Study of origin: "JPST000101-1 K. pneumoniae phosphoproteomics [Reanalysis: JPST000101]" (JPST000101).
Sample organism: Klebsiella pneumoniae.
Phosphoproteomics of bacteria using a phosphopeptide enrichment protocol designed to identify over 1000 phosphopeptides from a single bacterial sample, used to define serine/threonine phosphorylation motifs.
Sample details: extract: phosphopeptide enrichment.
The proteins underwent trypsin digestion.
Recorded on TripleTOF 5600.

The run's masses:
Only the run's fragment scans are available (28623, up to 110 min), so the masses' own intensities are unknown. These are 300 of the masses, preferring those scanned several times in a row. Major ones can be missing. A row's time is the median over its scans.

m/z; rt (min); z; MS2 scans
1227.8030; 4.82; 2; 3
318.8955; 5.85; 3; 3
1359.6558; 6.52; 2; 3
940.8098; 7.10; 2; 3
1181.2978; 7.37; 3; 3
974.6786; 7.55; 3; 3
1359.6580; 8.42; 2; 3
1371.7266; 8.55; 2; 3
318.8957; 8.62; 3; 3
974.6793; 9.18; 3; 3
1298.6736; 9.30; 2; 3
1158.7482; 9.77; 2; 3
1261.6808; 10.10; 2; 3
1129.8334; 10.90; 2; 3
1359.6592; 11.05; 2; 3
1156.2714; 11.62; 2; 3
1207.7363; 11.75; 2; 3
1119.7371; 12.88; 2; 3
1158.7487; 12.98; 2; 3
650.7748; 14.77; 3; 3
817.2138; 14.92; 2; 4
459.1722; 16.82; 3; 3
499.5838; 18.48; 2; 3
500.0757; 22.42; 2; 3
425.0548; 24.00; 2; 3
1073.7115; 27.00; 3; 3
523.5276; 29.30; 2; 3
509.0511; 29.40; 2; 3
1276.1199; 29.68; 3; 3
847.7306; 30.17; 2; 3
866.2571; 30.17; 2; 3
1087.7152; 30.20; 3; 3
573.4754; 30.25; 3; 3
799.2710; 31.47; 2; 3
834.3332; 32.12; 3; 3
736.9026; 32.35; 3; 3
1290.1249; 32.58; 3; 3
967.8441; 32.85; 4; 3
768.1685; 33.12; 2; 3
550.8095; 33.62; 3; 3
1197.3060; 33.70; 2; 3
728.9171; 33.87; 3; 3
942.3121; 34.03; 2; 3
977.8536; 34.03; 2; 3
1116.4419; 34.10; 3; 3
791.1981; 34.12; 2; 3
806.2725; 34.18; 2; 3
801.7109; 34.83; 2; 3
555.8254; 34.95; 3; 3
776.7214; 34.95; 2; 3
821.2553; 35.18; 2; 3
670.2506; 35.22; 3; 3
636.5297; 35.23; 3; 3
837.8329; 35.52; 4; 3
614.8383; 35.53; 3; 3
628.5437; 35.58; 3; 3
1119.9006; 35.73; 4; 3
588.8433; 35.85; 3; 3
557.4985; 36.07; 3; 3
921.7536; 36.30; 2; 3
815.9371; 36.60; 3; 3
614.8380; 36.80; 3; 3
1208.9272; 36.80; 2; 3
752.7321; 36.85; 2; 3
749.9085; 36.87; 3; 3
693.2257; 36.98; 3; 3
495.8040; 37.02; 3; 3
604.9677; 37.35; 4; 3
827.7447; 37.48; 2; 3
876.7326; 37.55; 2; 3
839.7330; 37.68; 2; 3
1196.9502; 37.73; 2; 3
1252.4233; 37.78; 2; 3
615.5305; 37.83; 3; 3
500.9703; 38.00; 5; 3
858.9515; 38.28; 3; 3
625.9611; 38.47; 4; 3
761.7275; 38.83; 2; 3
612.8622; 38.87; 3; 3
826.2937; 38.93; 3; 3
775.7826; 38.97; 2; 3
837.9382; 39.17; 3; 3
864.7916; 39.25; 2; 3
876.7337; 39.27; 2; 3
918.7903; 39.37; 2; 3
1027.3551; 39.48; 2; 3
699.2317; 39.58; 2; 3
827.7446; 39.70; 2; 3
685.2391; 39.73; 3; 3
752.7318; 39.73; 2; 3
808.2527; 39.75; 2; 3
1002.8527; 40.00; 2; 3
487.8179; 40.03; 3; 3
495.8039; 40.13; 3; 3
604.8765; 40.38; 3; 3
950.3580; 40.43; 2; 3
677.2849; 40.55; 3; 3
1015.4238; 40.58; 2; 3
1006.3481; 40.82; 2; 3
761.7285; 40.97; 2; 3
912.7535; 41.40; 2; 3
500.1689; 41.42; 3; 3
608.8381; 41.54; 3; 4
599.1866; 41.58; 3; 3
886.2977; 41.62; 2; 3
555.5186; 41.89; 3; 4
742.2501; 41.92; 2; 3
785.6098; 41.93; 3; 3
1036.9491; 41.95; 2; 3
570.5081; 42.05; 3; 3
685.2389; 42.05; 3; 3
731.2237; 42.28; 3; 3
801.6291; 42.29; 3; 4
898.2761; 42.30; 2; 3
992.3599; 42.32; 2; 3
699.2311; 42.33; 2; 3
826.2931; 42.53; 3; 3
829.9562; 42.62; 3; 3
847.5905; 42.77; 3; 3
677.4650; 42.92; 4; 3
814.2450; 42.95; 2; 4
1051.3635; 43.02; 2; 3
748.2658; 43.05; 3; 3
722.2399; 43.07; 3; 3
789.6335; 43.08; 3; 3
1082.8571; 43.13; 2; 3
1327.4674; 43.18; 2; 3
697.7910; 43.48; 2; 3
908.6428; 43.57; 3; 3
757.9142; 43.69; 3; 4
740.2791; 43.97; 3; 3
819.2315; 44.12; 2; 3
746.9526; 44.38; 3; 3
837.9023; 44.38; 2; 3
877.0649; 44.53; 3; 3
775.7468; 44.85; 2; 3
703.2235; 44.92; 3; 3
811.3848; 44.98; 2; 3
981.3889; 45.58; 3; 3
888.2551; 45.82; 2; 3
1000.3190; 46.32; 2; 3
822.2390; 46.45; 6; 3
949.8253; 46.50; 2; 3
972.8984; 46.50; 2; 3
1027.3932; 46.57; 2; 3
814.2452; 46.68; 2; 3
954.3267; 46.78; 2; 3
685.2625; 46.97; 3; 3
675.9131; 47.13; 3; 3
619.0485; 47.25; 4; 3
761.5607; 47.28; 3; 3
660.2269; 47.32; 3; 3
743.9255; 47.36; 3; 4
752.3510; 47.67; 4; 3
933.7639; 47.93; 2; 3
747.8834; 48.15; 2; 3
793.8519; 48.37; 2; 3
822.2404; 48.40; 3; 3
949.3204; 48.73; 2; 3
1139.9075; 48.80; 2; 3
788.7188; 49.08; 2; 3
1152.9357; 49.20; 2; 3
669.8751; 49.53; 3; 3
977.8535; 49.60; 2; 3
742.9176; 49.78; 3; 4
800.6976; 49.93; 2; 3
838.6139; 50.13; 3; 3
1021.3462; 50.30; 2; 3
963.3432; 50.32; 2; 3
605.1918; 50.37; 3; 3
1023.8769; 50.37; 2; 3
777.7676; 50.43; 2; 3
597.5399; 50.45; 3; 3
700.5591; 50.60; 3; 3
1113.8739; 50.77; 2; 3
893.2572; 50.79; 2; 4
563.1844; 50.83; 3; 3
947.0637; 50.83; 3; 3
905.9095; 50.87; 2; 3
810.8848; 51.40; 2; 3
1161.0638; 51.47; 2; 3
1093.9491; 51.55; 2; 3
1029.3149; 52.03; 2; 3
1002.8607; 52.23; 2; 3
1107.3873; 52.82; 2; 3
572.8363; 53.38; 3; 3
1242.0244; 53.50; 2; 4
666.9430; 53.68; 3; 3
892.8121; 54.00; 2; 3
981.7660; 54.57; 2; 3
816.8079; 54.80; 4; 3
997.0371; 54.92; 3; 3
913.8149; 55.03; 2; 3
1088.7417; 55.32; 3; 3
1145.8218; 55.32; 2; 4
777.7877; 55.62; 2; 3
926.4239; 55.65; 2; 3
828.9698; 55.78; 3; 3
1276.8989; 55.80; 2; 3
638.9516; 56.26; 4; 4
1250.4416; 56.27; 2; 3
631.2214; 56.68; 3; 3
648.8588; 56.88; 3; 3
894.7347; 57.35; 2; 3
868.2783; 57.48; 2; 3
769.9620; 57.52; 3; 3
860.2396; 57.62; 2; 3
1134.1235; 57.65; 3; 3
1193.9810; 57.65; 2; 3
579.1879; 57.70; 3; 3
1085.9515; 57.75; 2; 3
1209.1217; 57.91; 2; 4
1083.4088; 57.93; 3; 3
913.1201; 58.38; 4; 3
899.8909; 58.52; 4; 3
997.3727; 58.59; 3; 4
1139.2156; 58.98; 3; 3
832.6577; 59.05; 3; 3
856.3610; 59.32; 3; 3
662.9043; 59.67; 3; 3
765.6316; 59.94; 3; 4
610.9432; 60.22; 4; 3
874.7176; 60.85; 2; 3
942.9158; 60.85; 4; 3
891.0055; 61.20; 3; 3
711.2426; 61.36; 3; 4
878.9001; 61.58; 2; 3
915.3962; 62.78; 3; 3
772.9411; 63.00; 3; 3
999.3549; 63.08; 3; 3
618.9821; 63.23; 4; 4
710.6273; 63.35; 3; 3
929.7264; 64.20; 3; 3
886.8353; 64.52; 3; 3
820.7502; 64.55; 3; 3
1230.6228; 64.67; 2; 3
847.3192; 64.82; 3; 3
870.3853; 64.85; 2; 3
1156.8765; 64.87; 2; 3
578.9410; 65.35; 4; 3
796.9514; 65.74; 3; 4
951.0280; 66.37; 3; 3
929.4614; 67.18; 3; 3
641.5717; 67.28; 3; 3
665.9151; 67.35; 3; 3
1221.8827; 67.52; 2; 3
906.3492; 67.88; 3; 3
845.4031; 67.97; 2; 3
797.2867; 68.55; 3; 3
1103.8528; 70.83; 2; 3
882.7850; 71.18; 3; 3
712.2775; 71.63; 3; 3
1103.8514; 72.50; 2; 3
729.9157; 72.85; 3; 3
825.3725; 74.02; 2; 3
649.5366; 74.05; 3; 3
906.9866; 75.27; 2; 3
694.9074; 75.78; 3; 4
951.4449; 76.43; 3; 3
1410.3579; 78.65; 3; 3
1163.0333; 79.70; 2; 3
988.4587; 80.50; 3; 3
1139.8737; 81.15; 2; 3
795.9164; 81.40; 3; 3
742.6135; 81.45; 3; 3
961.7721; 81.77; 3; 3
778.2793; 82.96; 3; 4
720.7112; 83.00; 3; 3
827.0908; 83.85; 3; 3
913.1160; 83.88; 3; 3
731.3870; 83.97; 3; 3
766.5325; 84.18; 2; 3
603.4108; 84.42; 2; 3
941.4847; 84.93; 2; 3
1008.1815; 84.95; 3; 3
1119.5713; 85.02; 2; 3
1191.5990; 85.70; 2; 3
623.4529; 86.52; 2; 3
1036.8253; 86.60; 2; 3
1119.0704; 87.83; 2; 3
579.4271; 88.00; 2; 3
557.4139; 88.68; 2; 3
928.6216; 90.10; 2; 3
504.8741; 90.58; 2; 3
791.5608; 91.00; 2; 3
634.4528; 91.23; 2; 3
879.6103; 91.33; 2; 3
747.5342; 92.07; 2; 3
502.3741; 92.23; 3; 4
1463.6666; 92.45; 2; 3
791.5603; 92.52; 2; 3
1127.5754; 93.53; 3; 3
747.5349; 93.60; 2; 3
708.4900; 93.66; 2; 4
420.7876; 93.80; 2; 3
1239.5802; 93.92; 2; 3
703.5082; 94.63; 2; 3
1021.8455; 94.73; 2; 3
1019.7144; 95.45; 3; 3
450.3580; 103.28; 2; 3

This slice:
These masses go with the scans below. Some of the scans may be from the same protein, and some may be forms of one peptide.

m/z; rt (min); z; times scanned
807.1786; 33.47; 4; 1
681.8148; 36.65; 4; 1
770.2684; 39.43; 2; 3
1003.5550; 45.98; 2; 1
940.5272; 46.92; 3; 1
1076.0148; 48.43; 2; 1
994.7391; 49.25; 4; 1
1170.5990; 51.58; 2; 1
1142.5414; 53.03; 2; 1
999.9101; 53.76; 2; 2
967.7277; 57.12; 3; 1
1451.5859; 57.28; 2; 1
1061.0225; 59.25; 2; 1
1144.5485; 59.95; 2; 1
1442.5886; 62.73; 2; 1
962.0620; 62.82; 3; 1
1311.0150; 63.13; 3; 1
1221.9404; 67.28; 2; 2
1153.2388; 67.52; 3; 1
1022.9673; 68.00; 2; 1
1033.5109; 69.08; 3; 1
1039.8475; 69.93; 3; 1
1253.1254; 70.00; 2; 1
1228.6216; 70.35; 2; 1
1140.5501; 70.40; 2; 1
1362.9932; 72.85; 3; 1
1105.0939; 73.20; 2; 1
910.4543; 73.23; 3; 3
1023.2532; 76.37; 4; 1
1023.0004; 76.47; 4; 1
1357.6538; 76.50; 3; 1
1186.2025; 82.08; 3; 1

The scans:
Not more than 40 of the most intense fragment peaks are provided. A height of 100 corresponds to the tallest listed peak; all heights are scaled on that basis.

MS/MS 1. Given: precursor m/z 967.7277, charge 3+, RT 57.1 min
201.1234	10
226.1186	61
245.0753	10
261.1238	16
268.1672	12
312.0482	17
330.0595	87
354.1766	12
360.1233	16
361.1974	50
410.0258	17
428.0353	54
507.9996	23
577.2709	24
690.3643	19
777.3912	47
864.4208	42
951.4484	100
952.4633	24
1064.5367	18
Peptide: LADNNDDDSPM[Oxidation]DADSDELSSSISEWR isolated at M+1 (confidence 0.80)
Fragment matches:
201.1234	10	internal LS
226.1186	61	n/a
245.0753	10	internal DE
261.1238	16	n/a
268.1672	12	n/a
312.0482	17	n/a
330.0595	87	n/a
354.1766	12	n/a
360.1233	16	internal PM[Oxidation]D
361.1974	50	y2
410.0258	17	n/a
428.0353	54	n/a
507.9996	23	n/a
577.2709	24	y4
690.3643	19	y5
777.3912	47	y6
864.4208	42	y7
951.4484	100	y8
952.4633	24	n/a
1064.5367	18	y9

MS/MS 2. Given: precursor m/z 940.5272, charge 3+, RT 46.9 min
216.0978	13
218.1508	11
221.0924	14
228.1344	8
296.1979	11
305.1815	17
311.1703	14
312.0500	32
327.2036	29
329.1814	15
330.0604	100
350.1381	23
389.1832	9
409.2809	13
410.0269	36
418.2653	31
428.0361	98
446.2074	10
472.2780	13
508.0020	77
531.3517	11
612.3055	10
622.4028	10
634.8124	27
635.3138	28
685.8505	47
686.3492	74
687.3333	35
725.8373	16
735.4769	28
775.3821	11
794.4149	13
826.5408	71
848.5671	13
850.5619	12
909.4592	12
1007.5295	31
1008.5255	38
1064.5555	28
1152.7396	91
Peptide: ISQVQTHNVGPYQNVPTKPVVILSAK isolated at M+2 (confidence 0.80); ISQVQTHNVGPYQN[Deamidated]VPTKPVVILSAK isolated at M+1 (confidence 0.05)
Fragment matches, taking the likeliest candidate:
216.0978	13	n/a
218.1508	11	y2
221.0924	14	n/a
228.1344	8	n/a
296.1979	11	internal PVV
305.1815	17	y3
311.1703	14	b3-18
312.0500	32	n/a
327.2036	29	internal PTK
329.1814	15	b3
330.0604	100	n/a
350.1381	23	n/a
389.1832	9	internal PYQ
409.2809	13	internal PVVI
410.0269	36	n/a
418.2653	31	y4
428.0361	98	n/a
446.2074	10	internal GPYQ
472.2780	13	n/a
508.0020	77	n/a
531.3517	11	y5
612.3055	10	n/a
622.4028	10	n/a
634.8124	27	n/a
635.3138	28	n/a
685.8505	47	n/a
686.3492	74	n/a
687.3333	35	n/a
725.8373	16	n/a
735.4769	28	n/a
775.3821	11	b14-17(2+)
794.4149	13	b7
826.5408	71	y8
848.5671	13	n/a
850.5619	12	n/a
909.4592	12	n/a
1007.5295	31	b9
1008.5255	38	b9 isotope
1064.5555	28	b10
1152.7396	91	y11

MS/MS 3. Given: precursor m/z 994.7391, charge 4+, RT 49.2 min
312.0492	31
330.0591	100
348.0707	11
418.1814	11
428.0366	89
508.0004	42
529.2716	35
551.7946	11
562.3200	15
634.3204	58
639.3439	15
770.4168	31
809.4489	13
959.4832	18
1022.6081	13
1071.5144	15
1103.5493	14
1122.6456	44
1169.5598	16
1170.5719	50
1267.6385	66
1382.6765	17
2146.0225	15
Peptide: KGGPLADGIVITPS[Phospho]HNPPEDGGIKYNPPNGGPADTNVTK isolated at M+1 (confidence 0.55)
Fragment matches:
312.0492	31	n/a
330.0591	100	n/a
348.0707	11	n/a
418.1814	11	n/a
428.0366	89	n/a
508.0004	42	n/a
529.2716	35	n/a
551.7946	11	n/a
562.3200	15	y5
634.3204	58	y13(2+)
639.3439	15	b7
770.4168	31	b16-98(2+)
809.4489	13	b9
959.4832	18	y10
1022.6081	13	n/a
1071.5144	15	n/a
1103.5493	14	n/a
1122.6456	44	b12
1169.5598	16	y23(2+)
1170.5719	50	y12
1267.6385	66	y13
1382.6765	17	n/a
2146.0225	15	n/a

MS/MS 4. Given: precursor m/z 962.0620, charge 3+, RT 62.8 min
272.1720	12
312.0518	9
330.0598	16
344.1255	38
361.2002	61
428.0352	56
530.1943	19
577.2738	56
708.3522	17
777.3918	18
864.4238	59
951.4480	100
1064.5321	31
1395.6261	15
Peptide: LADNNDDDSPMDADSDELSSSISEWR (confidence 0.90)
Fragment matches:
272.1720	12	n/a
312.0518	9	n/a
330.0598	16	n/a
344.1255	38	internal PMD
361.2002	61	y2
428.0352	56	n/a
530.1943	19	internal PMDAD
577.2738	56	y4
708.3522	17	n/a
777.3918	18	y6
864.4238	59	y7
951.4480	100	y8
1064.5321	31	y9
1395.6261	15	y12

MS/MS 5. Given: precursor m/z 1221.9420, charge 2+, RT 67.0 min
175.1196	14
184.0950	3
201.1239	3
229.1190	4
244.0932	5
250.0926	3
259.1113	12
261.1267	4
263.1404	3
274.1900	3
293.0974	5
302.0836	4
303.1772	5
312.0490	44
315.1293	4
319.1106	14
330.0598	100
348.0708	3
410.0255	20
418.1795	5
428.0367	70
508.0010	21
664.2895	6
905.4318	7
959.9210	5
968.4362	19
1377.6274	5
Peptide: unknown

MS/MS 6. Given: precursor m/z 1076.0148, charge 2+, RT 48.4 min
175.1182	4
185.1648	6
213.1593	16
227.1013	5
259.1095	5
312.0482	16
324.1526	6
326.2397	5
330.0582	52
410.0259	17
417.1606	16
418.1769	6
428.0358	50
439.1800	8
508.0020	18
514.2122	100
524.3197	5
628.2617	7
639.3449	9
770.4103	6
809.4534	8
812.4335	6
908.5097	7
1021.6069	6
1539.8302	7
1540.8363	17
Peptide: KGGPLADGIVITPS[Phospho]HNPPEDG (confidence 0.45); KGGPLADGIVIT[Phospho]PSHNPPEDG (confidence 0.45)
Fragment matches, taking the likeliest candidate:
175.1182	4	n/a
185.1648	6	internal IV-28
213.1593	16	internal IV
227.1013	5	internal PE
259.1095	5	n/a
312.0482	16	n/a
324.1526	6	internal PPE
326.2397	5	n/a
330.0582	52	n/a
410.0259	17	n/a
417.1606	16	y4
418.1769	6	n/a
428.0358	50	n/a
439.1800	8	internal PPED
508.0020	18	n/a
514.2122	100	y5
524.3197	5	b6
628.2617	7	y6
639.3449	9	b7
770.4103	6	b16-98(2+)
809.4534	8	b9
812.4335	6	n/a
908.5097	7	b10
1021.6069	6	b11
1539.8302	7	b16-98
1540.8363	17	n/a

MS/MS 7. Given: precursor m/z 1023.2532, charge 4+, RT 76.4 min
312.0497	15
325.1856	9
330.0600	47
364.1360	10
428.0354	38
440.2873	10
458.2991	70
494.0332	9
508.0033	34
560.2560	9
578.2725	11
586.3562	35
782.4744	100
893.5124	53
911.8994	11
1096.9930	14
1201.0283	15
Peptide: YSMPVPMMNIINGGEHADNNVDIQEFM[Oxidation]IQPVGAPTLK isolated at M+3 (confidence 0.20); YSMPVPMM[Oxidation]NIINGGEHADNNVDIQEFMIQPVGAPTLK isolated at M+3 (confidence 0.15); YSMPVPM[Oxidation]MNIINGGEHADNNVDIQEFMIQPVGAPTLK isolated at M+3 (confidence 0.10); YSMPVPM[Oxidation]MNIIN[Deamidated]GGEHADNNVDIQEFMIQPVGAPTLK isolated at M+2 (confidence 0.05)
Fragment matches, taking the likeliest candidate:
312.0497	15	n/a
325.1856	9	internal QPV
330.0600	47	n/a
364.1360	10	b3-18
428.0354	38	n/a
440.2873	10	y4-18
458.2991	70	y4
494.0332	9	n/a
508.0033	34	n/a
560.2560	9	b5-18
578.2725	11	b5
586.3562	35	y6
782.4744	100	y8
893.5124	53	y9-17
911.8994	11	n/a
1096.9930	14	n/a
1201.0283	15	n/a

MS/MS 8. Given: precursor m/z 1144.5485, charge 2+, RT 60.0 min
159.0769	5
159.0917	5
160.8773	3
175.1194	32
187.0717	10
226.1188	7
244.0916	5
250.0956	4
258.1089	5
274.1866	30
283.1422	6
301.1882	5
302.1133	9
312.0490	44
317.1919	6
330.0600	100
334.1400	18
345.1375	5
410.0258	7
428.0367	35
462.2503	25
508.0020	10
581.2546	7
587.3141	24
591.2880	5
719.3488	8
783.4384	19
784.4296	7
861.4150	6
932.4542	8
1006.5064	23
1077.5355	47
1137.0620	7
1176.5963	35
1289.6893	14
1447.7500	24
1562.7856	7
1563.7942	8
Peptide: GEFYTQDGTLVASTVQEGVMR (confidence 0.99)
Fragment matches:
159.0769	5	a2
159.0917	5	n/a
160.8773	3	n/a
175.1194	32	y1
187.0717	10	b2
226.1188	7	n/a
244.0916	5	internal QD
250.0956	4	n/a
258.1089	5	internal QE
274.1866	30	n/a
283.1422	6	n/a
301.1882	5	n/a
302.1133	9	n/a
312.0490	44	n/a
317.1919	6	n/a
330.0600	100	n/a
334.1400	18	b3
345.1375	5	n/a
410.0258	7	n/a
428.0367	35	n/a
462.2503	25	y4
508.0020	10	n/a
581.2546	7	n/a
587.3141	24	n/a
591.2880	5	y5
719.3488	8	y6
783.4384	19	n/a
784.4296	7	n/a
861.4150	6	n/a
932.4542	8	n/a
1006.5064	23	y9
1077.5355	47	y10
1137.0620	7	n/a
1176.5963	35	y11
1289.6893	14	y12
1447.7500	24	y14
1562.7856	7	y15
1563.7942	8	y15 isotope

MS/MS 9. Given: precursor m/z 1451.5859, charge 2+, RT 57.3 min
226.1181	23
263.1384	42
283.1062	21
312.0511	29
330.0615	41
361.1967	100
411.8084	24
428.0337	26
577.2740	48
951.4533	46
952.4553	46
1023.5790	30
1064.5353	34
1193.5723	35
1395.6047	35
Peptide: LADNNDDDSPM[Oxidation]DADSDELSSSISEWR isolated at M+2 (confidence 0.35); LADNN[Deamidated]DDDSPM[Oxidation]DADSDELSSSISEWR isolated at M+1 (confidence 0.10); LADN[Deamidated]NDDDSPM[Oxidation]DADSDELSSSISEWR isolated at M+1 (confidence 0.10)
Fragment matches, taking the likeliest candidate:
226.1181	23	n/a
263.1384	42	n/a
283.1062	21	n/a
312.0511	29	n/a
330.0615	41	n/a
361.1967	100	y2
411.8084	24	n/a
428.0337	26	n/a
577.2740	48	y4
951.4533	46	y8
952.4553	46	y8 isotope
1023.5790	30	n/a
1064.5353	34	y9
1193.5723	35	y10
1395.6047	35	n/a

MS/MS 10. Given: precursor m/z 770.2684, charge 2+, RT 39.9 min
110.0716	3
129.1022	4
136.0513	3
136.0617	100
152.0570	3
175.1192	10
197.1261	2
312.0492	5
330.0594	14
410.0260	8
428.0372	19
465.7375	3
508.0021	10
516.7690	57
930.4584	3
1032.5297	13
Peptide: none found

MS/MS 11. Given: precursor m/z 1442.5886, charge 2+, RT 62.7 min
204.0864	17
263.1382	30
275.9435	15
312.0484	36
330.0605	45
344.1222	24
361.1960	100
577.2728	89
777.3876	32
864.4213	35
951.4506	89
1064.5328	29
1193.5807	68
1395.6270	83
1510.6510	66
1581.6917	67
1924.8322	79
The same neutral mass as scan 4, in a different charge state and at about the same time. The peaks in common include that scan's y2, y4, y6, y7, y8, y9 and y12.
Peptide: LADNNDDDSPMDADSDELSSSISEWR (confidence 0.90)
Fragment matches:
204.0864	17	n/a
263.1382	30	n/a
275.9435	15	n/a
312.0484	36	n/a
330.0605	45	n/a
344.1222	24	internal DNN
361.1960	100	y2
577.2728	89	y4
777.3876	32	y6
864.4213	35	y7
951.4506	89	y8
1064.5328	29	y9
1193.5807	68	y10
1395.6270	83	y12
1510.6510	66	y13
1581.6917	67	y14
1924.8322	79	y17

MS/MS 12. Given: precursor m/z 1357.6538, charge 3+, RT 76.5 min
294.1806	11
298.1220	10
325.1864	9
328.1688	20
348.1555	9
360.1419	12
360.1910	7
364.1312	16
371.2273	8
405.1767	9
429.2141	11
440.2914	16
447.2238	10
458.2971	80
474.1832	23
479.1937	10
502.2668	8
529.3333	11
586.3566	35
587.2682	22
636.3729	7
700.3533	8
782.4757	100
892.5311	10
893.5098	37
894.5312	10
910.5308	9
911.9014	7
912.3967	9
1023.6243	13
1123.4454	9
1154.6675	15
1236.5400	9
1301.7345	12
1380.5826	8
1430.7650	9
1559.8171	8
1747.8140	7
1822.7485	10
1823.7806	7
Peptide: YSMPVPMMNIINGGEHADNNVDIQEFMIQPVGAPTLK (confidence 0.90)
Fragment matches:
294.1806	11	internal PVP
298.1220	10	n/a
325.1864	9	internal QPV
328.1688	20	internal MPV
348.1555	9	n/a
360.1419	12	internal PMM
360.1910	7	n/a
364.1312	16	b3-18
371.2273	8	n/a
405.1767	9	internal QEF
429.2141	11	n/a
440.2914	16	y4-18
447.2238	10	n/a
458.2971	80	y4
474.1832	23	internal PMMN
479.1937	10	b4
502.2668	8	n/a
529.3333	11	y5
586.3566	35	y6
587.2682	22	internal PMMNI
636.3729	7	n/a
700.3533	8	internal PMMNII
782.4757	100	y8
892.5311	10	y9-18
893.5098	37	y9-17
894.5312	10	n/a
910.5308	9	y9
911.9014	7	n/a
912.3967	9	n/a
1023.6243	13	y10
1123.4454	9	n/a
1154.6675	15	y11
1236.5400	9	n/a
1301.7345	12	y12
1380.5826	8	n/a
1430.7650	9	y13
1559.8171	8	n/a
1747.8140	7	n/a
1822.7485	10	n/a
1823.7806	7	n/a

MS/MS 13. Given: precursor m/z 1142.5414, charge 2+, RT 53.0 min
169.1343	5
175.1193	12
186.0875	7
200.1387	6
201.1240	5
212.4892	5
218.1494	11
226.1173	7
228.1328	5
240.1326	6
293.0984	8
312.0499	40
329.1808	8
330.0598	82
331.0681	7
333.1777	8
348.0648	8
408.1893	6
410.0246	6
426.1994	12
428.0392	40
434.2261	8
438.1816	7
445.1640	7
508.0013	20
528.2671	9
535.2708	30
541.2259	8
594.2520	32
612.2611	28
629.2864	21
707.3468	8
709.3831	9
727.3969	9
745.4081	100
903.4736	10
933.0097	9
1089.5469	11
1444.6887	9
Peptide: NADGSLAIVS[Phospho]TSNAGTPLTTDAK (confidence 0.40); NADGSLAIVSTS[Phospho]NAGTPLTTDAK (confidence 0.30); NADGSLAIVST[Phospho]SNAGTPLTTDAK (confidence 0.15); NADGSLAIVSTSNAGT[Phospho]PLTTDAK (confidence 0.10)
Fragment matches, taking the likeliest candidate:
169.1343	5	n/a
175.1193	12	n/a
186.0875	7	b2
200.1387	6	y2-18
201.1240	5	y2-17
212.4892	5	n/a
218.1494	11	y2
226.1173	7	n/a
228.1328	5	n/a
240.1326	6	n/a
293.0984	8	n/a
312.0499	40	n/a
329.1808	8	internal GSLA
330.0598	82	n/a
331.0681	7	n/a
333.1777	8	y3
348.0648	8	n/a
408.1893	6	n/a
410.0246	6	n/a
426.1994	12	n/a
428.0392	40	n/a
434.2261	8	y4
438.1816	7	n/a
445.1640	7	b5
508.0013	20	n/a
528.2671	9	internal PLTTD
535.2708	30	y5
541.2259	8	b6-17
594.2520	32	n/a
612.2611	28	b7-17
629.2864	21	b7
707.3468	8	n/a
709.3831	9	n/a
727.3969	9	y7-18
745.4081	100	y7
903.4736	10	y9
933.0097	9	n/a
1089.5469	11	n/a
1444.6887	9	n/a

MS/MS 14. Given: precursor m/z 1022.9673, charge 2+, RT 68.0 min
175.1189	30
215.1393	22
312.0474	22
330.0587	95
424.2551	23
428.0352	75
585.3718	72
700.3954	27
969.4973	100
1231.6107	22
Peptide: ELLS[Phospho]QYDFPGDDTPIVR (confidence 0.50); ELLSQY[Phospho]DFPGDDTPIVR (confidence 0.40)
Fragment matches, taking the likeliest candidate:
175.1189	30	y1
215.1393	22	a2
312.0474	22	n/a
330.0587	95	n/a
424.2551	23	n/a
428.0352	75	n/a
585.3718	72	y5
700.3954	27	y6
969.4973	100	y9
1231.6107	22	y11

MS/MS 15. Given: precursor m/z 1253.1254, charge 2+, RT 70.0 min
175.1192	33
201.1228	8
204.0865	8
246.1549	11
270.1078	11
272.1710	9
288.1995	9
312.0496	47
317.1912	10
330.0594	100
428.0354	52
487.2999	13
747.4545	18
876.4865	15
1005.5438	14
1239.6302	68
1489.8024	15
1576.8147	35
Peptide: AISDVADQQSHLSFEEFLAVAAR isolated at M+1 (confidence 0.85)
Fragment matches:
175.1192	33	y1
201.1228	8	internal IS
204.0865	8	n/a
246.1549	11	y2
270.1078	11	n/a
272.1710	9	n/a
288.1995	9	n/a
312.0496	47	n/a
317.1912	10	y3
330.0594	100	n/a
428.0354	52	n/a
487.2999	13	y5
747.4545	18	y7
876.4865	15	y8
1005.5438	14	y9
1239.6302	68	y11
1489.8024	15	y13
1576.8147	35	y14

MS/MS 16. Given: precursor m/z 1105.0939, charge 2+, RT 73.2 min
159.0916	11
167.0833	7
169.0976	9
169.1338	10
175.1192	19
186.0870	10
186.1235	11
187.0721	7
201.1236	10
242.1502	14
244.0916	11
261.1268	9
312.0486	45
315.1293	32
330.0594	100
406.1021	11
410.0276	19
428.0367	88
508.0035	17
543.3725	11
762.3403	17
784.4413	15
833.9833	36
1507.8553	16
Peptide: ANEIDVPAALIDSEIDVLRR (confidence 0.90)
Fragment matches:
159.0916	11	n/a
167.0833	7	n/a
169.0976	9	n/a
169.1338	10	n/a
175.1192	19	y1
186.0870	10	b2
186.1235	11	n/a
187.0721	7	n/a
201.1236	10	n/a
242.1502	14	n/a
244.0916	11	n/a
261.1268	9	n/a
312.0486	45	n/a
315.1293	32	b3
330.0594	100	n/a
406.1021	11	n/a
410.0276	19	n/a
428.0367	88	n/a
508.0035	17	n/a
543.3725	11	y4
762.3403	17	n/a
784.4413	15	y14(2+)
833.9833	36	y15(2+)
1507.8553	16	n/a

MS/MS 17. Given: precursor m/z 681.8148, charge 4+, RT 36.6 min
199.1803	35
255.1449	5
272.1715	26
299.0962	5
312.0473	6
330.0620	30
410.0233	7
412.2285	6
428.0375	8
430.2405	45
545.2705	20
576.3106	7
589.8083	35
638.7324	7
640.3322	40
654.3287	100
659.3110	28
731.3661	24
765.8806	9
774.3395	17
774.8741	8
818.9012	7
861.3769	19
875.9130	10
Peptide: REVRPPAGWEEPGSSNNSDNN[Deamidated]GTPR (confidence 0.90)
Fragment matches:
199.1803	35	n/a
255.1449	5	y2-17
272.1715	26	y2
299.0962	5	n/a
312.0473	6	n/a
330.0620	30	n/a
410.0233	7	n/a
412.2285	6	y4-18
428.0375	8	n/a
430.2405	45	y4
545.2705	20	y5
576.3106	7	n/a
589.8083	35	b10(2+)
638.7324	7	n/a
640.3322	40	n/a
654.3287	100	b11(2+)
659.3110	28	y6
731.3661	24	b13(2+)
765.8806	9	b14-18(2+)
774.3395	17	y7
774.8741	8	b14(2+)
818.9012	7	n/a
861.3769	19	y8
875.9130	10	n/a

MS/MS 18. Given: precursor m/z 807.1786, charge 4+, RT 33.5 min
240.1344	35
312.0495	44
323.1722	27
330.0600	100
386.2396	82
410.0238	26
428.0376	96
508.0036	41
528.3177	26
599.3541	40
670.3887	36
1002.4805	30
Peptide: TSVSESKPVATAQSKPTTTTAAPAATAAAAAPAAK (confidence 0.60)
Fragment matches:
240.1344	35	internal AAP
312.0495	44	n/a
323.1722	27	n/a
330.0600	100	n/a
386.2396	82	y4
410.0238	26	n/a
428.0376	96	n/a
508.0036	41	n/a
528.3177	26	y6
599.3541	40	y7
670.3887	36	y8
1002.4805	30	n/a

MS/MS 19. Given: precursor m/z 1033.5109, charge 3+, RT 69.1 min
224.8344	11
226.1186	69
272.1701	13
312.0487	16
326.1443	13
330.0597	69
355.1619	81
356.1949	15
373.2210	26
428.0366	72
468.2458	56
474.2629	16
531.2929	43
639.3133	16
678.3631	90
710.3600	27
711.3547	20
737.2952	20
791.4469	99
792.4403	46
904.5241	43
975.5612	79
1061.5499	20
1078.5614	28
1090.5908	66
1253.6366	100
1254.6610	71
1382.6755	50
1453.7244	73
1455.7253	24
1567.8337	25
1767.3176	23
Peptide: AGGKT[Phospho]QNAPVATPQELAEYDAIIFGTPTR isolated at M+2 (confidence 0.98)
Fragment matches:
224.8344	11	n/a
226.1186	69	internal PQ
272.1701	13	n/a
312.0487	16	n/a
326.1443	13	n/a
330.0597	69	n/a
355.1619	81	internal PQE
356.1949	15	y3-17
373.2210	26	y3
428.0366	72	n/a
468.2458	56	internal PQEL
474.2629	16	y4
531.2929	43	y5
639.3133	16	b7-98
678.3631	90	y6
710.3600	27	b8-98
711.3547	20	n/a
737.2952	20	b7
791.4469	99	y7
792.4403	46	n/a
904.5241	43	y8
975.5612	79	y9
1061.5499	20	n/a
1078.5614	28	b12-98
1090.5908	66	y10
1253.6366	100	y11
1254.6610	71	n/a
1382.6755	50	y12
1453.7244	73	y13
1455.7253	24	n/a
1567.8337	25	n/a
1767.3176	23	n/a

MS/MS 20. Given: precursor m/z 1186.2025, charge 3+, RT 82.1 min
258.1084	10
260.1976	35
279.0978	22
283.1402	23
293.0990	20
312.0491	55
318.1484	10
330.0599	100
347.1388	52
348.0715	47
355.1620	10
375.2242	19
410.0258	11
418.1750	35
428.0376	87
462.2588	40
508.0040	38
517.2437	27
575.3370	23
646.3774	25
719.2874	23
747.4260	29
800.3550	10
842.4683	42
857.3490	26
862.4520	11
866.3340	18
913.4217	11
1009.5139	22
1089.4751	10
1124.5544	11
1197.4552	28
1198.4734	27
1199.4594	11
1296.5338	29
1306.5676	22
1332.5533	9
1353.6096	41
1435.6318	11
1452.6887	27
Peptide: M[Oxidation]AQAVAEMSHYAEYDYLIVNDDFDTALSDLK isolated at M+2 (confidence 0.99)
Fragment matches:
258.1084	10	n/a
260.1976	35	y2
279.0978	22	internal YD
283.1402	23	b3-64
293.0990	20	n/a
312.0491	55	n/a
318.1484	10	n/a
330.0599	100	n/a
347.1388	52	b3
348.0715	47	n/a
355.1620	10	n/a
375.2242	19	y3
410.0258	11	n/a
418.1750	35	b4
428.0376	87	n/a
462.2588	40	y4
508.0040	38	n/a
517.2437	27	b5
575.3370	23	y5
646.3774	25	y6
719.2874	23	n/a
747.4260	29	y7
800.3550	10	n/a
842.4683	42	n/a
857.3490	26	b15(2+)
862.4520	11	y8
866.3340	18	n/a
913.4217	11	n/a
1009.5139	22	y9
1089.4751	10	n/a
1124.5544	11	y10
1197.4552	28	n/a
1198.4734	27	n/a
1199.4594	11	n/a
1296.5338	29	n/a
1306.5676	22	b12
1332.5533	9	n/a
1353.6096	41	y12
1435.6318	11	n/a
1452.6887	27	y13

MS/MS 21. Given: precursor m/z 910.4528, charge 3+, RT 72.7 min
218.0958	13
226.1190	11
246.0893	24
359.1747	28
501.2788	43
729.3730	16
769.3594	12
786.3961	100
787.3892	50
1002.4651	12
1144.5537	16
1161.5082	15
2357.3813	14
Peptide: NMITGAAQMDGAILVVAATDGPMPQTR (confidence 0.90)
Fragment matches:
218.0958	13	a2
226.1190	11	internal PQ
246.0893	24	b2
359.1747	28	b3
501.2788	43	y4
729.3730	16	y6
769.3594	12	b8-18
786.3961	100	y7
787.3892	50	b8
1002.4651	12	y9
1144.5537	16	y11
1161.5082	15	b12
2357.3813	14	n/a

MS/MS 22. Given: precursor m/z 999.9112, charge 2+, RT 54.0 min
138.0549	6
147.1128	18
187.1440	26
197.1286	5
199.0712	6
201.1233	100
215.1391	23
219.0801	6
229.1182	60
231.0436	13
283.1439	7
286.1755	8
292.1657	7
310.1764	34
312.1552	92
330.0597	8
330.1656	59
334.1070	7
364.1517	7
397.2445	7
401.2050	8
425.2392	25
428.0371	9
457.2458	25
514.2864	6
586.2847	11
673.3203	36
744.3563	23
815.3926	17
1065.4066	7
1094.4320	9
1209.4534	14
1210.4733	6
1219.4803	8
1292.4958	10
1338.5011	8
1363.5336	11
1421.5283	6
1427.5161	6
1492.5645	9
Peptide: DITLAM[Oxidation]DC[Glutathione]AASEFYK (confidence 0.90)
Fragment matches:
138.0549	6	n/a
147.1128	18	y1
187.1440	26	internal IT-28
197.1286	5	internal IT-18
199.0712	6	n/a
201.1233	100	a2
215.1391	23	internal IT
219.0801	6	internal AM[Oxidation]
229.1182	60	b2
231.0436	13	n/a
283.1439	7	n/a
286.1755	8	internal TLA
292.1657	7	y2-18
310.1764	34	y2
312.1552	92	b3-18
330.0597	8	n/a
330.1656	59	b3
334.1070	7	internal AM[Oxidation]D
364.1517	7	internal SEF
397.2445	7	n/a
401.2050	8	n/a
425.2392	25	b4-18
428.0371	9	n/a
457.2458	25	y3
514.2864	6	b5
586.2847	11	y4
673.3203	36	y5
744.3563	23	y6
815.3926	17	y7
1065.4066	7	n/a
1094.4320	9	n/a
1209.4534	14	n/a
1210.4733	6	n/a
1219.4803	8	n/a
1292.4958	10	n/a
1338.5011	8	y9
1363.5336	11	n/a
1421.5283	6	y10-64
1427.5161	6	n/a
1492.5645	9	y11-64

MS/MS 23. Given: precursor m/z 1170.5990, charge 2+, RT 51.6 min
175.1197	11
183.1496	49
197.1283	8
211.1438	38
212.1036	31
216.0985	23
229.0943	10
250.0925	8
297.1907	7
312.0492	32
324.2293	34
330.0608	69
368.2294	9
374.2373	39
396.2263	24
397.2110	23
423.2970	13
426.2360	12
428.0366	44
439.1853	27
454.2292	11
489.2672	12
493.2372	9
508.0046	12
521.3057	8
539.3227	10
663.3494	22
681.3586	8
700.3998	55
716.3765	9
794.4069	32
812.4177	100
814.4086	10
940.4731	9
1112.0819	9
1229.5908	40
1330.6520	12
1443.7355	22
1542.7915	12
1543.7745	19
Peptide: SQPIIVVDGSGMQAQEPASALNK (confidence 0.60)
Fragment matches:
175.1197	11	n/a
183.1496	49	n/a
197.1283	8	n/a
211.1438	38	n/a
212.1036	31	n/a
216.0985	23	b2
229.0943	10	n/a
250.0925	8	n/a
297.1907	7	n/a
312.0492	32	n/a
324.2293	34	internal PII
330.0608	69	n/a
368.2294	9	n/a
374.2373	39	y3
396.2263	24	n/a
397.2110	23	n/a
423.2970	13	internal PIIV
426.2360	12	b4
428.0366	44	n/a
439.1853	27	n/a
454.2292	11	n/a
489.2672	12	n/a
493.2372	9	n/a
508.0046	12	n/a
521.3057	8	b5-18
539.3227	10	b5
663.3494	22	n/a
681.3586	8	n/a
700.3998	55	y7
716.3765	9	n/a
794.4069	32	n/a
812.4177	100	y8-17
814.4086	10	n/a
940.4731	9	y9-17
1112.0819	9	n/a
1229.5908	40	n/a
1330.6520	12	n/a
1443.7355	22	n/a
1542.7915	12	n/a
1543.7745	19	n/a

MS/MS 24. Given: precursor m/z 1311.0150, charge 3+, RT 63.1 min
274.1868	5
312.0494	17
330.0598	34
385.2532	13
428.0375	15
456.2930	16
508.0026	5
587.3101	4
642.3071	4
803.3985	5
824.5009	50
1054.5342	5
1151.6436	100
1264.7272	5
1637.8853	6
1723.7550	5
Peptide: IEVQGDLNNALTQQQGQLDGAVANSTLPTEPATVAPIR isolated at M+1 (confidence 0.55)
Fragment matches:
274.1868	5	n/a
312.0494	17	n/a
330.0598	34	n/a
385.2532	13	y3
428.0375	15	n/a
456.2930	16	y4
508.0026	5	n/a
587.3101	4	n/a
642.3071	4	b6
803.3985	5	n/a
824.5009	50	y8
1054.5342	5	n/a
1151.6436	100	y11
1264.7272	5	y12
1637.8853	6	y16
1723.7550	5	n/a

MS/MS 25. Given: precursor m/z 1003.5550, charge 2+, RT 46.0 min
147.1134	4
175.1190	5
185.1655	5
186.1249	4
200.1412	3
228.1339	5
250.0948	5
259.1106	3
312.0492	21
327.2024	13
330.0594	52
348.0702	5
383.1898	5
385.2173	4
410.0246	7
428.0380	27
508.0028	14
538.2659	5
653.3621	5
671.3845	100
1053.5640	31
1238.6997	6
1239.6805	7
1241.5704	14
Peptide: LVNLEQAGKPVADPASLQR (confidence 0.90)
Fragment matches:
147.1134	4	n/a
175.1190	5	y1
185.1655	5	a2
186.1249	4	internal GK
200.1412	3	internal NL-28
228.1339	5	internal NL
250.0948	5	n/a
259.1106	3	n/a
312.0492	21	n/a
327.2024	13	b3
330.0594	52	n/a
348.0702	5	n/a
383.1898	5	internal PVAD
385.2173	4	internal QAGK
410.0246	7	n/a
428.0380	27	n/a
508.0028	14	n/a
538.2659	5	n/a
653.3621	5	n/a
671.3845	100	y6
1053.5640	31	y10
1238.6997	6	n/a
1239.6805	7	n/a
1241.5704	14	n/a

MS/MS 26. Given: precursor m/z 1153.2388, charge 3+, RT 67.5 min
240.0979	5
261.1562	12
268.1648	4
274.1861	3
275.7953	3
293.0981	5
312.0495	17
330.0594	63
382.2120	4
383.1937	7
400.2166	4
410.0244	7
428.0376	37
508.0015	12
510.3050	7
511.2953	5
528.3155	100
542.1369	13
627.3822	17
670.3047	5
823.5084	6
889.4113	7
Peptide: LAPTEENVC[Carbamidomethyl]SVLAVAQQESNYQSDPVVPGLNK isolated at M+1 (confidence 0.50)
Fragment matches:
240.0979	5	n/a
261.1562	12	y2
268.1648	4	internal PGL
274.1861	3	n/a
275.7953	3	n/a
293.0981	5	n/a
312.0495	17	n/a
330.0594	63	n/a
382.2120	4	n/a
383.1937	7	n/a
400.2166	4	n/a
410.0244	7	n/a
428.0376	37	n/a
508.0015	12	n/a
510.3050	7	n/a
511.2953	5	y5-17
528.3155	100	y5
542.1369	13	n/a
627.3822	17	y6
670.3047	5	internal PTEENV
823.5084	6	y8
889.4113	7	n/a

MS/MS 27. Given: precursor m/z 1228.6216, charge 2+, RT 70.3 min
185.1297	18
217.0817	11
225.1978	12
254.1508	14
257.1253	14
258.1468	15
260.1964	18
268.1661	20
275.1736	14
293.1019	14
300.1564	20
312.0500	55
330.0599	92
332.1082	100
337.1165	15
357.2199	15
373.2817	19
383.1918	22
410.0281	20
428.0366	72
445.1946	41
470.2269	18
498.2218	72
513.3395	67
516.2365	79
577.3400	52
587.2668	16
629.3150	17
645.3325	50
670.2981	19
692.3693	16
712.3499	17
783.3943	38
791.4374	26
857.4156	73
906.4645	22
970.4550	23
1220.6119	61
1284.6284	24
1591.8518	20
Peptide: AITDDIATLSAVSQVDYDGM[Oxidation]ILK isolated at M+1 (confidence 0.90)
Fragment matches:
185.1297	18	b2
217.0817	11	n/a
225.1978	12	n/a
254.1508	14	n/a
257.1253	14	n/a
258.1468	15	internal SAV
260.1964	18	y2
268.1661	20	b3-18
275.1736	14	n/a
293.1019	14	n/a
300.1564	20	internal DIA
312.0500	55	n/a
330.0599	92	n/a
332.1082	100	internal TDD
337.1165	15	n/a
357.2199	15	n/a
373.2817	19	y3
383.1918	22	b4-18
410.0281	20	n/a
428.0366	72	n/a
445.1946	41	internal ITDD
470.2269	18	n/a
498.2218	72	b5-18
513.3395	67	y5-64
516.2365	79	b5
577.3400	52	y5
587.2668	16	n/a
629.3150	17	b6
645.3325	50	n/a
670.2981	19	n/a
692.3693	16	y6
712.3499	17	n/a
783.3943	38	b8-18
791.4374	26	y7-64
857.4156	73	n/a
906.4645	22	y8-64
970.4550	23	y8
1220.6119	61	n/a
1284.6284	24	y11
1591.8518	20	n/a

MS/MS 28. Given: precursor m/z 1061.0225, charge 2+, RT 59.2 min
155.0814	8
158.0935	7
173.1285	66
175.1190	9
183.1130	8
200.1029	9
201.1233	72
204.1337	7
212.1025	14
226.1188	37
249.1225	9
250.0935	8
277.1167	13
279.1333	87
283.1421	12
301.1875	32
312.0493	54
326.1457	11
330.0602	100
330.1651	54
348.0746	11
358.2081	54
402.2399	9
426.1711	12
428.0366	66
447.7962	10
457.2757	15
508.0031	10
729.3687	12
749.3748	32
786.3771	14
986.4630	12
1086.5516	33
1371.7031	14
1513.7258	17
Peptide: TVEFMAAEGVSHLYEVGPGK (confidence 0.90)
Fragment matches:
155.0814	8	internal GP
158.0935	7	n/a
173.1285	66	a2
175.1190	9	n/a
183.1130	8	b2-18
200.1029	9	n/a
201.1233	72	b2
204.1337	7	y2
212.1025	14	internal GPG
226.1188	37	n/a
249.1225	9	internal EF-28
250.0935	8	n/a
277.1167	13	internal EF
279.1333	87	n/a
283.1421	12	n/a
301.1875	32	y3
312.0493	54	n/a
326.1457	11	n/a
330.0602	100	n/a
330.1651	54	b3
348.0746	11	n/a
358.2081	54	y4
402.2399	9	n/a
426.1711	12	n/a
428.0366	66	n/a
447.7962	10	n/a
457.2757	15	y5
508.0031	10	n/a
729.3687	12	n/a
749.3748	32	y7
786.3771	14	n/a
986.4630	12	n/a
1086.5516	33	y10
1371.7031	14	y13
1513.7258	17	n/a

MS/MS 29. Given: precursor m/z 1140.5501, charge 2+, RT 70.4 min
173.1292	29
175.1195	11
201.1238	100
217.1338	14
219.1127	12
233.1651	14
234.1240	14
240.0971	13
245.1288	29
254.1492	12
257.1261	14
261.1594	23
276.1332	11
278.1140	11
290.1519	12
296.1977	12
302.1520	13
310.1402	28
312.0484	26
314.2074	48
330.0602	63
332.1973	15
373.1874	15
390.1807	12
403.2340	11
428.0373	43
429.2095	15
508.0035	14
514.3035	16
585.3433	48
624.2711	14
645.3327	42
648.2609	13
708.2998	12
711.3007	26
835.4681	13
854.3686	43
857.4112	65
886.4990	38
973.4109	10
Peptide: TVLFAALSGSLDNHPDAFNYQ (confidence 0.60)
Fragment matches:
173.1292	29	a2
175.1195	11	n/a
201.1238	100	b2
217.1338	14	n/a
219.1127	12	n/a
233.1651	14	n/a
234.1240	14	n/a
240.0971	13	n/a
245.1288	29	n/a
254.1492	12	n/a
257.1261	14	n/a
261.1594	23	n/a
276.1332	11	n/a
278.1140	11	n/a
290.1519	12	internal FAA
296.1977	12	b3-18
302.1520	13	n/a
310.1402	28	y2
312.0484	26	n/a
314.2074	48	b3
330.0602	63	n/a
332.1973	15	internal LFA
373.1874	15	n/a
390.1807	12	n/a
403.2340	11	internal LFAA
428.0373	43	n/a
429.2095	15	n/a
508.0035	14	n/a
514.3035	16	b5-18
585.3433	48	b6-18
624.2711	14	n/a
645.3327	42	n/a
648.2609	13	n/a
708.2998	12	internal PDAFNY
711.3007	26	n/a
835.4681	13	n/a
854.3686	43	y7
857.4112	65	n/a
886.4990	38	n/a
973.4109	10	y8-18

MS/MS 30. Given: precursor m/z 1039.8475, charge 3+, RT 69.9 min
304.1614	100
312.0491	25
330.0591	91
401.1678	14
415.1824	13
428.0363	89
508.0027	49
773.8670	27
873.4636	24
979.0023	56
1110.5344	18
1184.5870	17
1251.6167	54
Peptide: AIDDVTPGEFDALLLPGGYSPDQLRGDER isolated at M+1 (confidence 0.60)
Fragment matches:
304.1614	100	y2
312.0491	25	n/a
330.0591	91	n/a
401.1678	14	n/a
415.1824	13	b4
428.0363	89	n/a
508.0027	49	n/a
773.8670	27	y14(2+)
873.4636	24	n/a
979.0023	56	y18(2+)
1110.5344	18	n/a
1184.5870	17	n/a
1251.6167	54	y23(2+)

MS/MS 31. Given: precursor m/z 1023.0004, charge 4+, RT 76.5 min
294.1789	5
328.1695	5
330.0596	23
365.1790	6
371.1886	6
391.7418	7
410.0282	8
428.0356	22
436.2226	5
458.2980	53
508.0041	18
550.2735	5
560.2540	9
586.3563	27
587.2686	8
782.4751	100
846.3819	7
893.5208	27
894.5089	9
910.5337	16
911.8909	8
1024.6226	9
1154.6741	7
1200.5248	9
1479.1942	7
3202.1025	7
Peptide: YSMPVPMM[Oxidation]NIINGGEHADNNVDIQEFMIQPVGAPTLK isolated at M+2 (confidence 0.20); YSMPVPM[Oxidation]MNIINGGEHADNNVDIQEFMIQPVGAPTLK isolated at M+2 (confidence 0.20); YSMPVPMMNIINGGEHADNNVDIQEFM[Oxidation]IQPVGAPTLK isolated at M+2 (confidence 0.15)
Fragment matches, taking the likeliest candidate:
294.1789	5	internal PVP
328.1695	5	internal MPV
330.0596	23	n/a
365.1790	6	n/a
371.1886	6	n/a
391.7418	7	y8(2+)
410.0282	8	n/a
428.0356	22	n/a
436.2226	5	n/a
458.2980	53	y4
508.0041	18	n/a
550.2735	5	n/a
560.2540	9	b5-18
586.3563	27	y6
587.2686	8	n/a
782.4751	100	y8
846.3819	7	n/a
893.5208	27	n/a
894.5089	9	n/a
910.5337	16	y9
911.8909	8	n/a
1024.6226	9	n/a
1154.6741	7	y11
1200.5248	9	n/a
1479.1942	7	n/a
3202.1025	7	n/a

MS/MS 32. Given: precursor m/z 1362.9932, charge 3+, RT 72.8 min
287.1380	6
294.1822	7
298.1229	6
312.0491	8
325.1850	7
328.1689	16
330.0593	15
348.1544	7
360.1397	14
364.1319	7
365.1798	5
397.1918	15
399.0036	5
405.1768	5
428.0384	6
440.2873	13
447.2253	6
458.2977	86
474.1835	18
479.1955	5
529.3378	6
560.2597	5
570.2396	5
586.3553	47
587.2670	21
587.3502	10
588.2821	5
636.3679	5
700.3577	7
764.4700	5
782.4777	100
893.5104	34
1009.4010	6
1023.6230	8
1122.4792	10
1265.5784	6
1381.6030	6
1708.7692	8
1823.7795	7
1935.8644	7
Peptide: YSMPVPMMNIINGGEHADNNVDIQEFM[Oxidation]IQPVGAPTLK (confidence 0.20); YSMPVPMM[Oxidation]NIINGGEHADNNVDIQEFMIQPVGAPTLK (confidence 0.20); YSMPVPM[Oxidation]MNIINGGEHADNNVDIQEFMIQPVGAPTLK (confidence 0.20)
Fragment matches, taking the likeliest candidate:
287.1380	6	n/a
294.1822	7	internal PVP
298.1229	6	n/a
312.0491	8	n/a
325.1850	7	internal QPV
328.1689	16	internal MPV
330.0593	15	n/a
348.1544	7	n/a
360.1397	14	internal PMM
364.1319	7	b3-18
365.1798	5	n/a
397.1918	15	n/a
399.0036	5	n/a
405.1768	5	internal QEF
428.0384	6	n/a
440.2873	13	y4-18
447.2253	6	n/a
458.2977	86	y4
474.1835	18	internal PMMN
479.1955	5	b4
529.3378	6	y5
560.2597	5	b5-18
570.2396	5	n/a
586.3553	47	y6
587.2670	21	internal PMMNI
587.3502	10	n/a
588.2821	5	n/a
636.3679	5	n/a
700.3577	7	internal PMMNII
764.4700	5	y8-18
782.4777	100	y8
893.5104	34	y9-17
1009.4010	6	n/a
1023.6230	8	y10
1122.4792	10	n/a
1265.5784	6	n/a
1381.6030	6	n/a
1708.7692	8	n/a
1823.7795	7	n/a
1935.8644	7	n/a

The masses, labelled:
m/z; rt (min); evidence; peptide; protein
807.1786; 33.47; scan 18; TSVSESKPVATAQSKPTTTTAAPAATAAAAAPAAK (uncertain); Sporulation domain-containing protein (A0A377YTH3), if the peptide is right
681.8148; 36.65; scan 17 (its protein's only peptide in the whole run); REVRPPAGWEEPGSSNNSDNN[Deamidated]GTPR; hflB (rests on one peptide)
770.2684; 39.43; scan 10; unknown; -
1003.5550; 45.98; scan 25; LVNLEQAGKPVADPASLQR; nlpB
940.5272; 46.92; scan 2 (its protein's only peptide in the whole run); ISQVQTHNVGPYQNVPTKPVVILSAK isolated at M+2 (uncertain); ppiA (rests on one peptide)
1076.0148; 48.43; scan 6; KGGPLADGIVITPS[Phospho]HNPPEDG (site uncertain); pgm
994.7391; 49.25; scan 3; KGGPLADGIVITPS[Phospho]HNPPEDGGIKYNPPNGGPADTNVTK isolated at M+1 (uncertain); pgm, if the peptide is right
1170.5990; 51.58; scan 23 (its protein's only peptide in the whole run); SQPIIVVDGSGMQAQEPASALNK (uncertain); yibN, if the peptide is right (rests on one peptide)
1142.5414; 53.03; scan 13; NADGSLAIVS[Phospho]TSNAGTPLTTDAK (site uncertain); sodB
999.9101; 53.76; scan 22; DITLAM[Oxidation]DC[Glutathione]AASEFYK; eno
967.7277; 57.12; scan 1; LADNNDDDSPM[Oxidation]DADSDELSSSISEWR isolated at M+1 (uncertain); Uroporphyrinogen-III C-methyltransferase (A0A483L3N4), if the peptide is right
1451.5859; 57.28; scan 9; LADNNDDDSPM[Oxidation]DADSDELSSSISEWR isolated at M+2 (only a guess); Uroporphyrinogen-III C-methyltransferase (A0A483L3N4), if the peptide is right
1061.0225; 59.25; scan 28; TVEFMAAEGVSHLYEVGPGK; Malonyl CoA-acyl carrier protein transacylase (A0A0C7KGN8)
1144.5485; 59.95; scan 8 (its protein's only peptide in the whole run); GEFYTQDGTLVASTVQEGVMR; Acyl-CoA thioesterase 2 (A0AB73VYY8) (rests on one peptide)
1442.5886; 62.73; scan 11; LADNNDDDSPMDADSDELSSSISEWR; Uroporphyrinogen-III C-methyltransferase (A0A483L3N4)
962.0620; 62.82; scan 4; LADNNDDDSPMDADSDELSSSISEWR; Uroporphyrinogen-III C-methyltransferase (A0A483L3N4)
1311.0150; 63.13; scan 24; IEVQGDLNNALTQQQGQLDGAVANSTLPTEPATVAPIR isolated at M+1 (uncertain); Sporulation domain-containing protein (A0A377YTH3), if the peptide is right
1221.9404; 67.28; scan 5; unknown; -
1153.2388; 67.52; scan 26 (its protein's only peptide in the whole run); LAPTEENVC[Carbamidomethyl]SVLAVAQQESNYQSDPVVPGLNK isolated at M+1 (uncertain); Outer membrane lipoprotein (A0A2X3FJJ9), if the peptide is right (rests on one peptide)
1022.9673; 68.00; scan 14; ELLS[Phospho]QYDFPGDDTPIVR (site uncertain); tufA
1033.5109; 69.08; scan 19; AGGKT[Phospho]QNAPVATPQELAEYDAIIFGTPTR isolated at M+2; wrbA
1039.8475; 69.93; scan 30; AIDDVTPGEFDALLLPGGYSPDQLRGDER isolated at M+1 (uncertain); Glutamine amidotransferase (A0A422Z9V3), if the peptide is right
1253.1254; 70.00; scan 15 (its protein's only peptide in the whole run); AISDVADQQSHLSFEEFLAVAAR isolated at M+1; mtnN (rests on one peptide)
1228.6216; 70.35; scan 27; AITDDIATLSAVSQVDYDGM[Oxidation]ILK isolated at M+1; Uroporphyrinogen-III C-methyltransferase (A0A483L3N4)
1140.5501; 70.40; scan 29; TVLFAALSGSLDNHPDAFNYQ (uncertain); ivy, if the peptide is right
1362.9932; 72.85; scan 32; YSMPVPMMNIINGGEHADNNVDIQEFM[Oxidation]IQPVGAPTLK (only a guess); eno, if the peptide is right
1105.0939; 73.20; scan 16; ANEIDVPAALIDSEIDVLRR; tig
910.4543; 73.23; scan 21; NMITGAAQMDGAILVVAATDGPMPQTR; tufA
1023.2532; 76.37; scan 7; YSMPVPMMNIINGGEHADNNVDIQEFM[Oxidation]IQPVGAPTLK isolated at M+3 (only a guess); eno, if the peptide is right
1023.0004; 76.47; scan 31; YSMPVPMM[Oxidation]NIINGGEHADNNVDIQEFMIQPVGAPTLK isolated at M+2 (only a guess); eno, if the peptide is right
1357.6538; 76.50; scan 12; YSMPVPMMNIINGGEHADNNVDIQEFMIQPVGAPTLK; eno
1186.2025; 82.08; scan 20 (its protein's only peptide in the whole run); M[Oxidation]AQAVAEMSHYAEYDYLIVNDDFDTALSDLK isolated at M+2; gmk (rests on one peptide)

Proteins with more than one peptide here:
- Scans 4, 11 and 27: 2 peptides of Uroporphyrinogen-III C-methyltransferase (ETE60_21850, A0A483L3N4). These scans cover residues 184-206 and 219-244 of its 393 residues. Scans 1 and 9 may belong here too.
- Scans 12 and 22: 2 peptides of Enolase (eno, A6TD53). These scans cover residues 144-180 and 240-254 of its 432 residues. Scans 7, 31 and 32 may belong here too.
- Scans 14 and 21: 2 peptides of Elongation factor Tu (tufA, A6TEX7). These scans cover residues 91-117 and 156-172 of its 394 residues.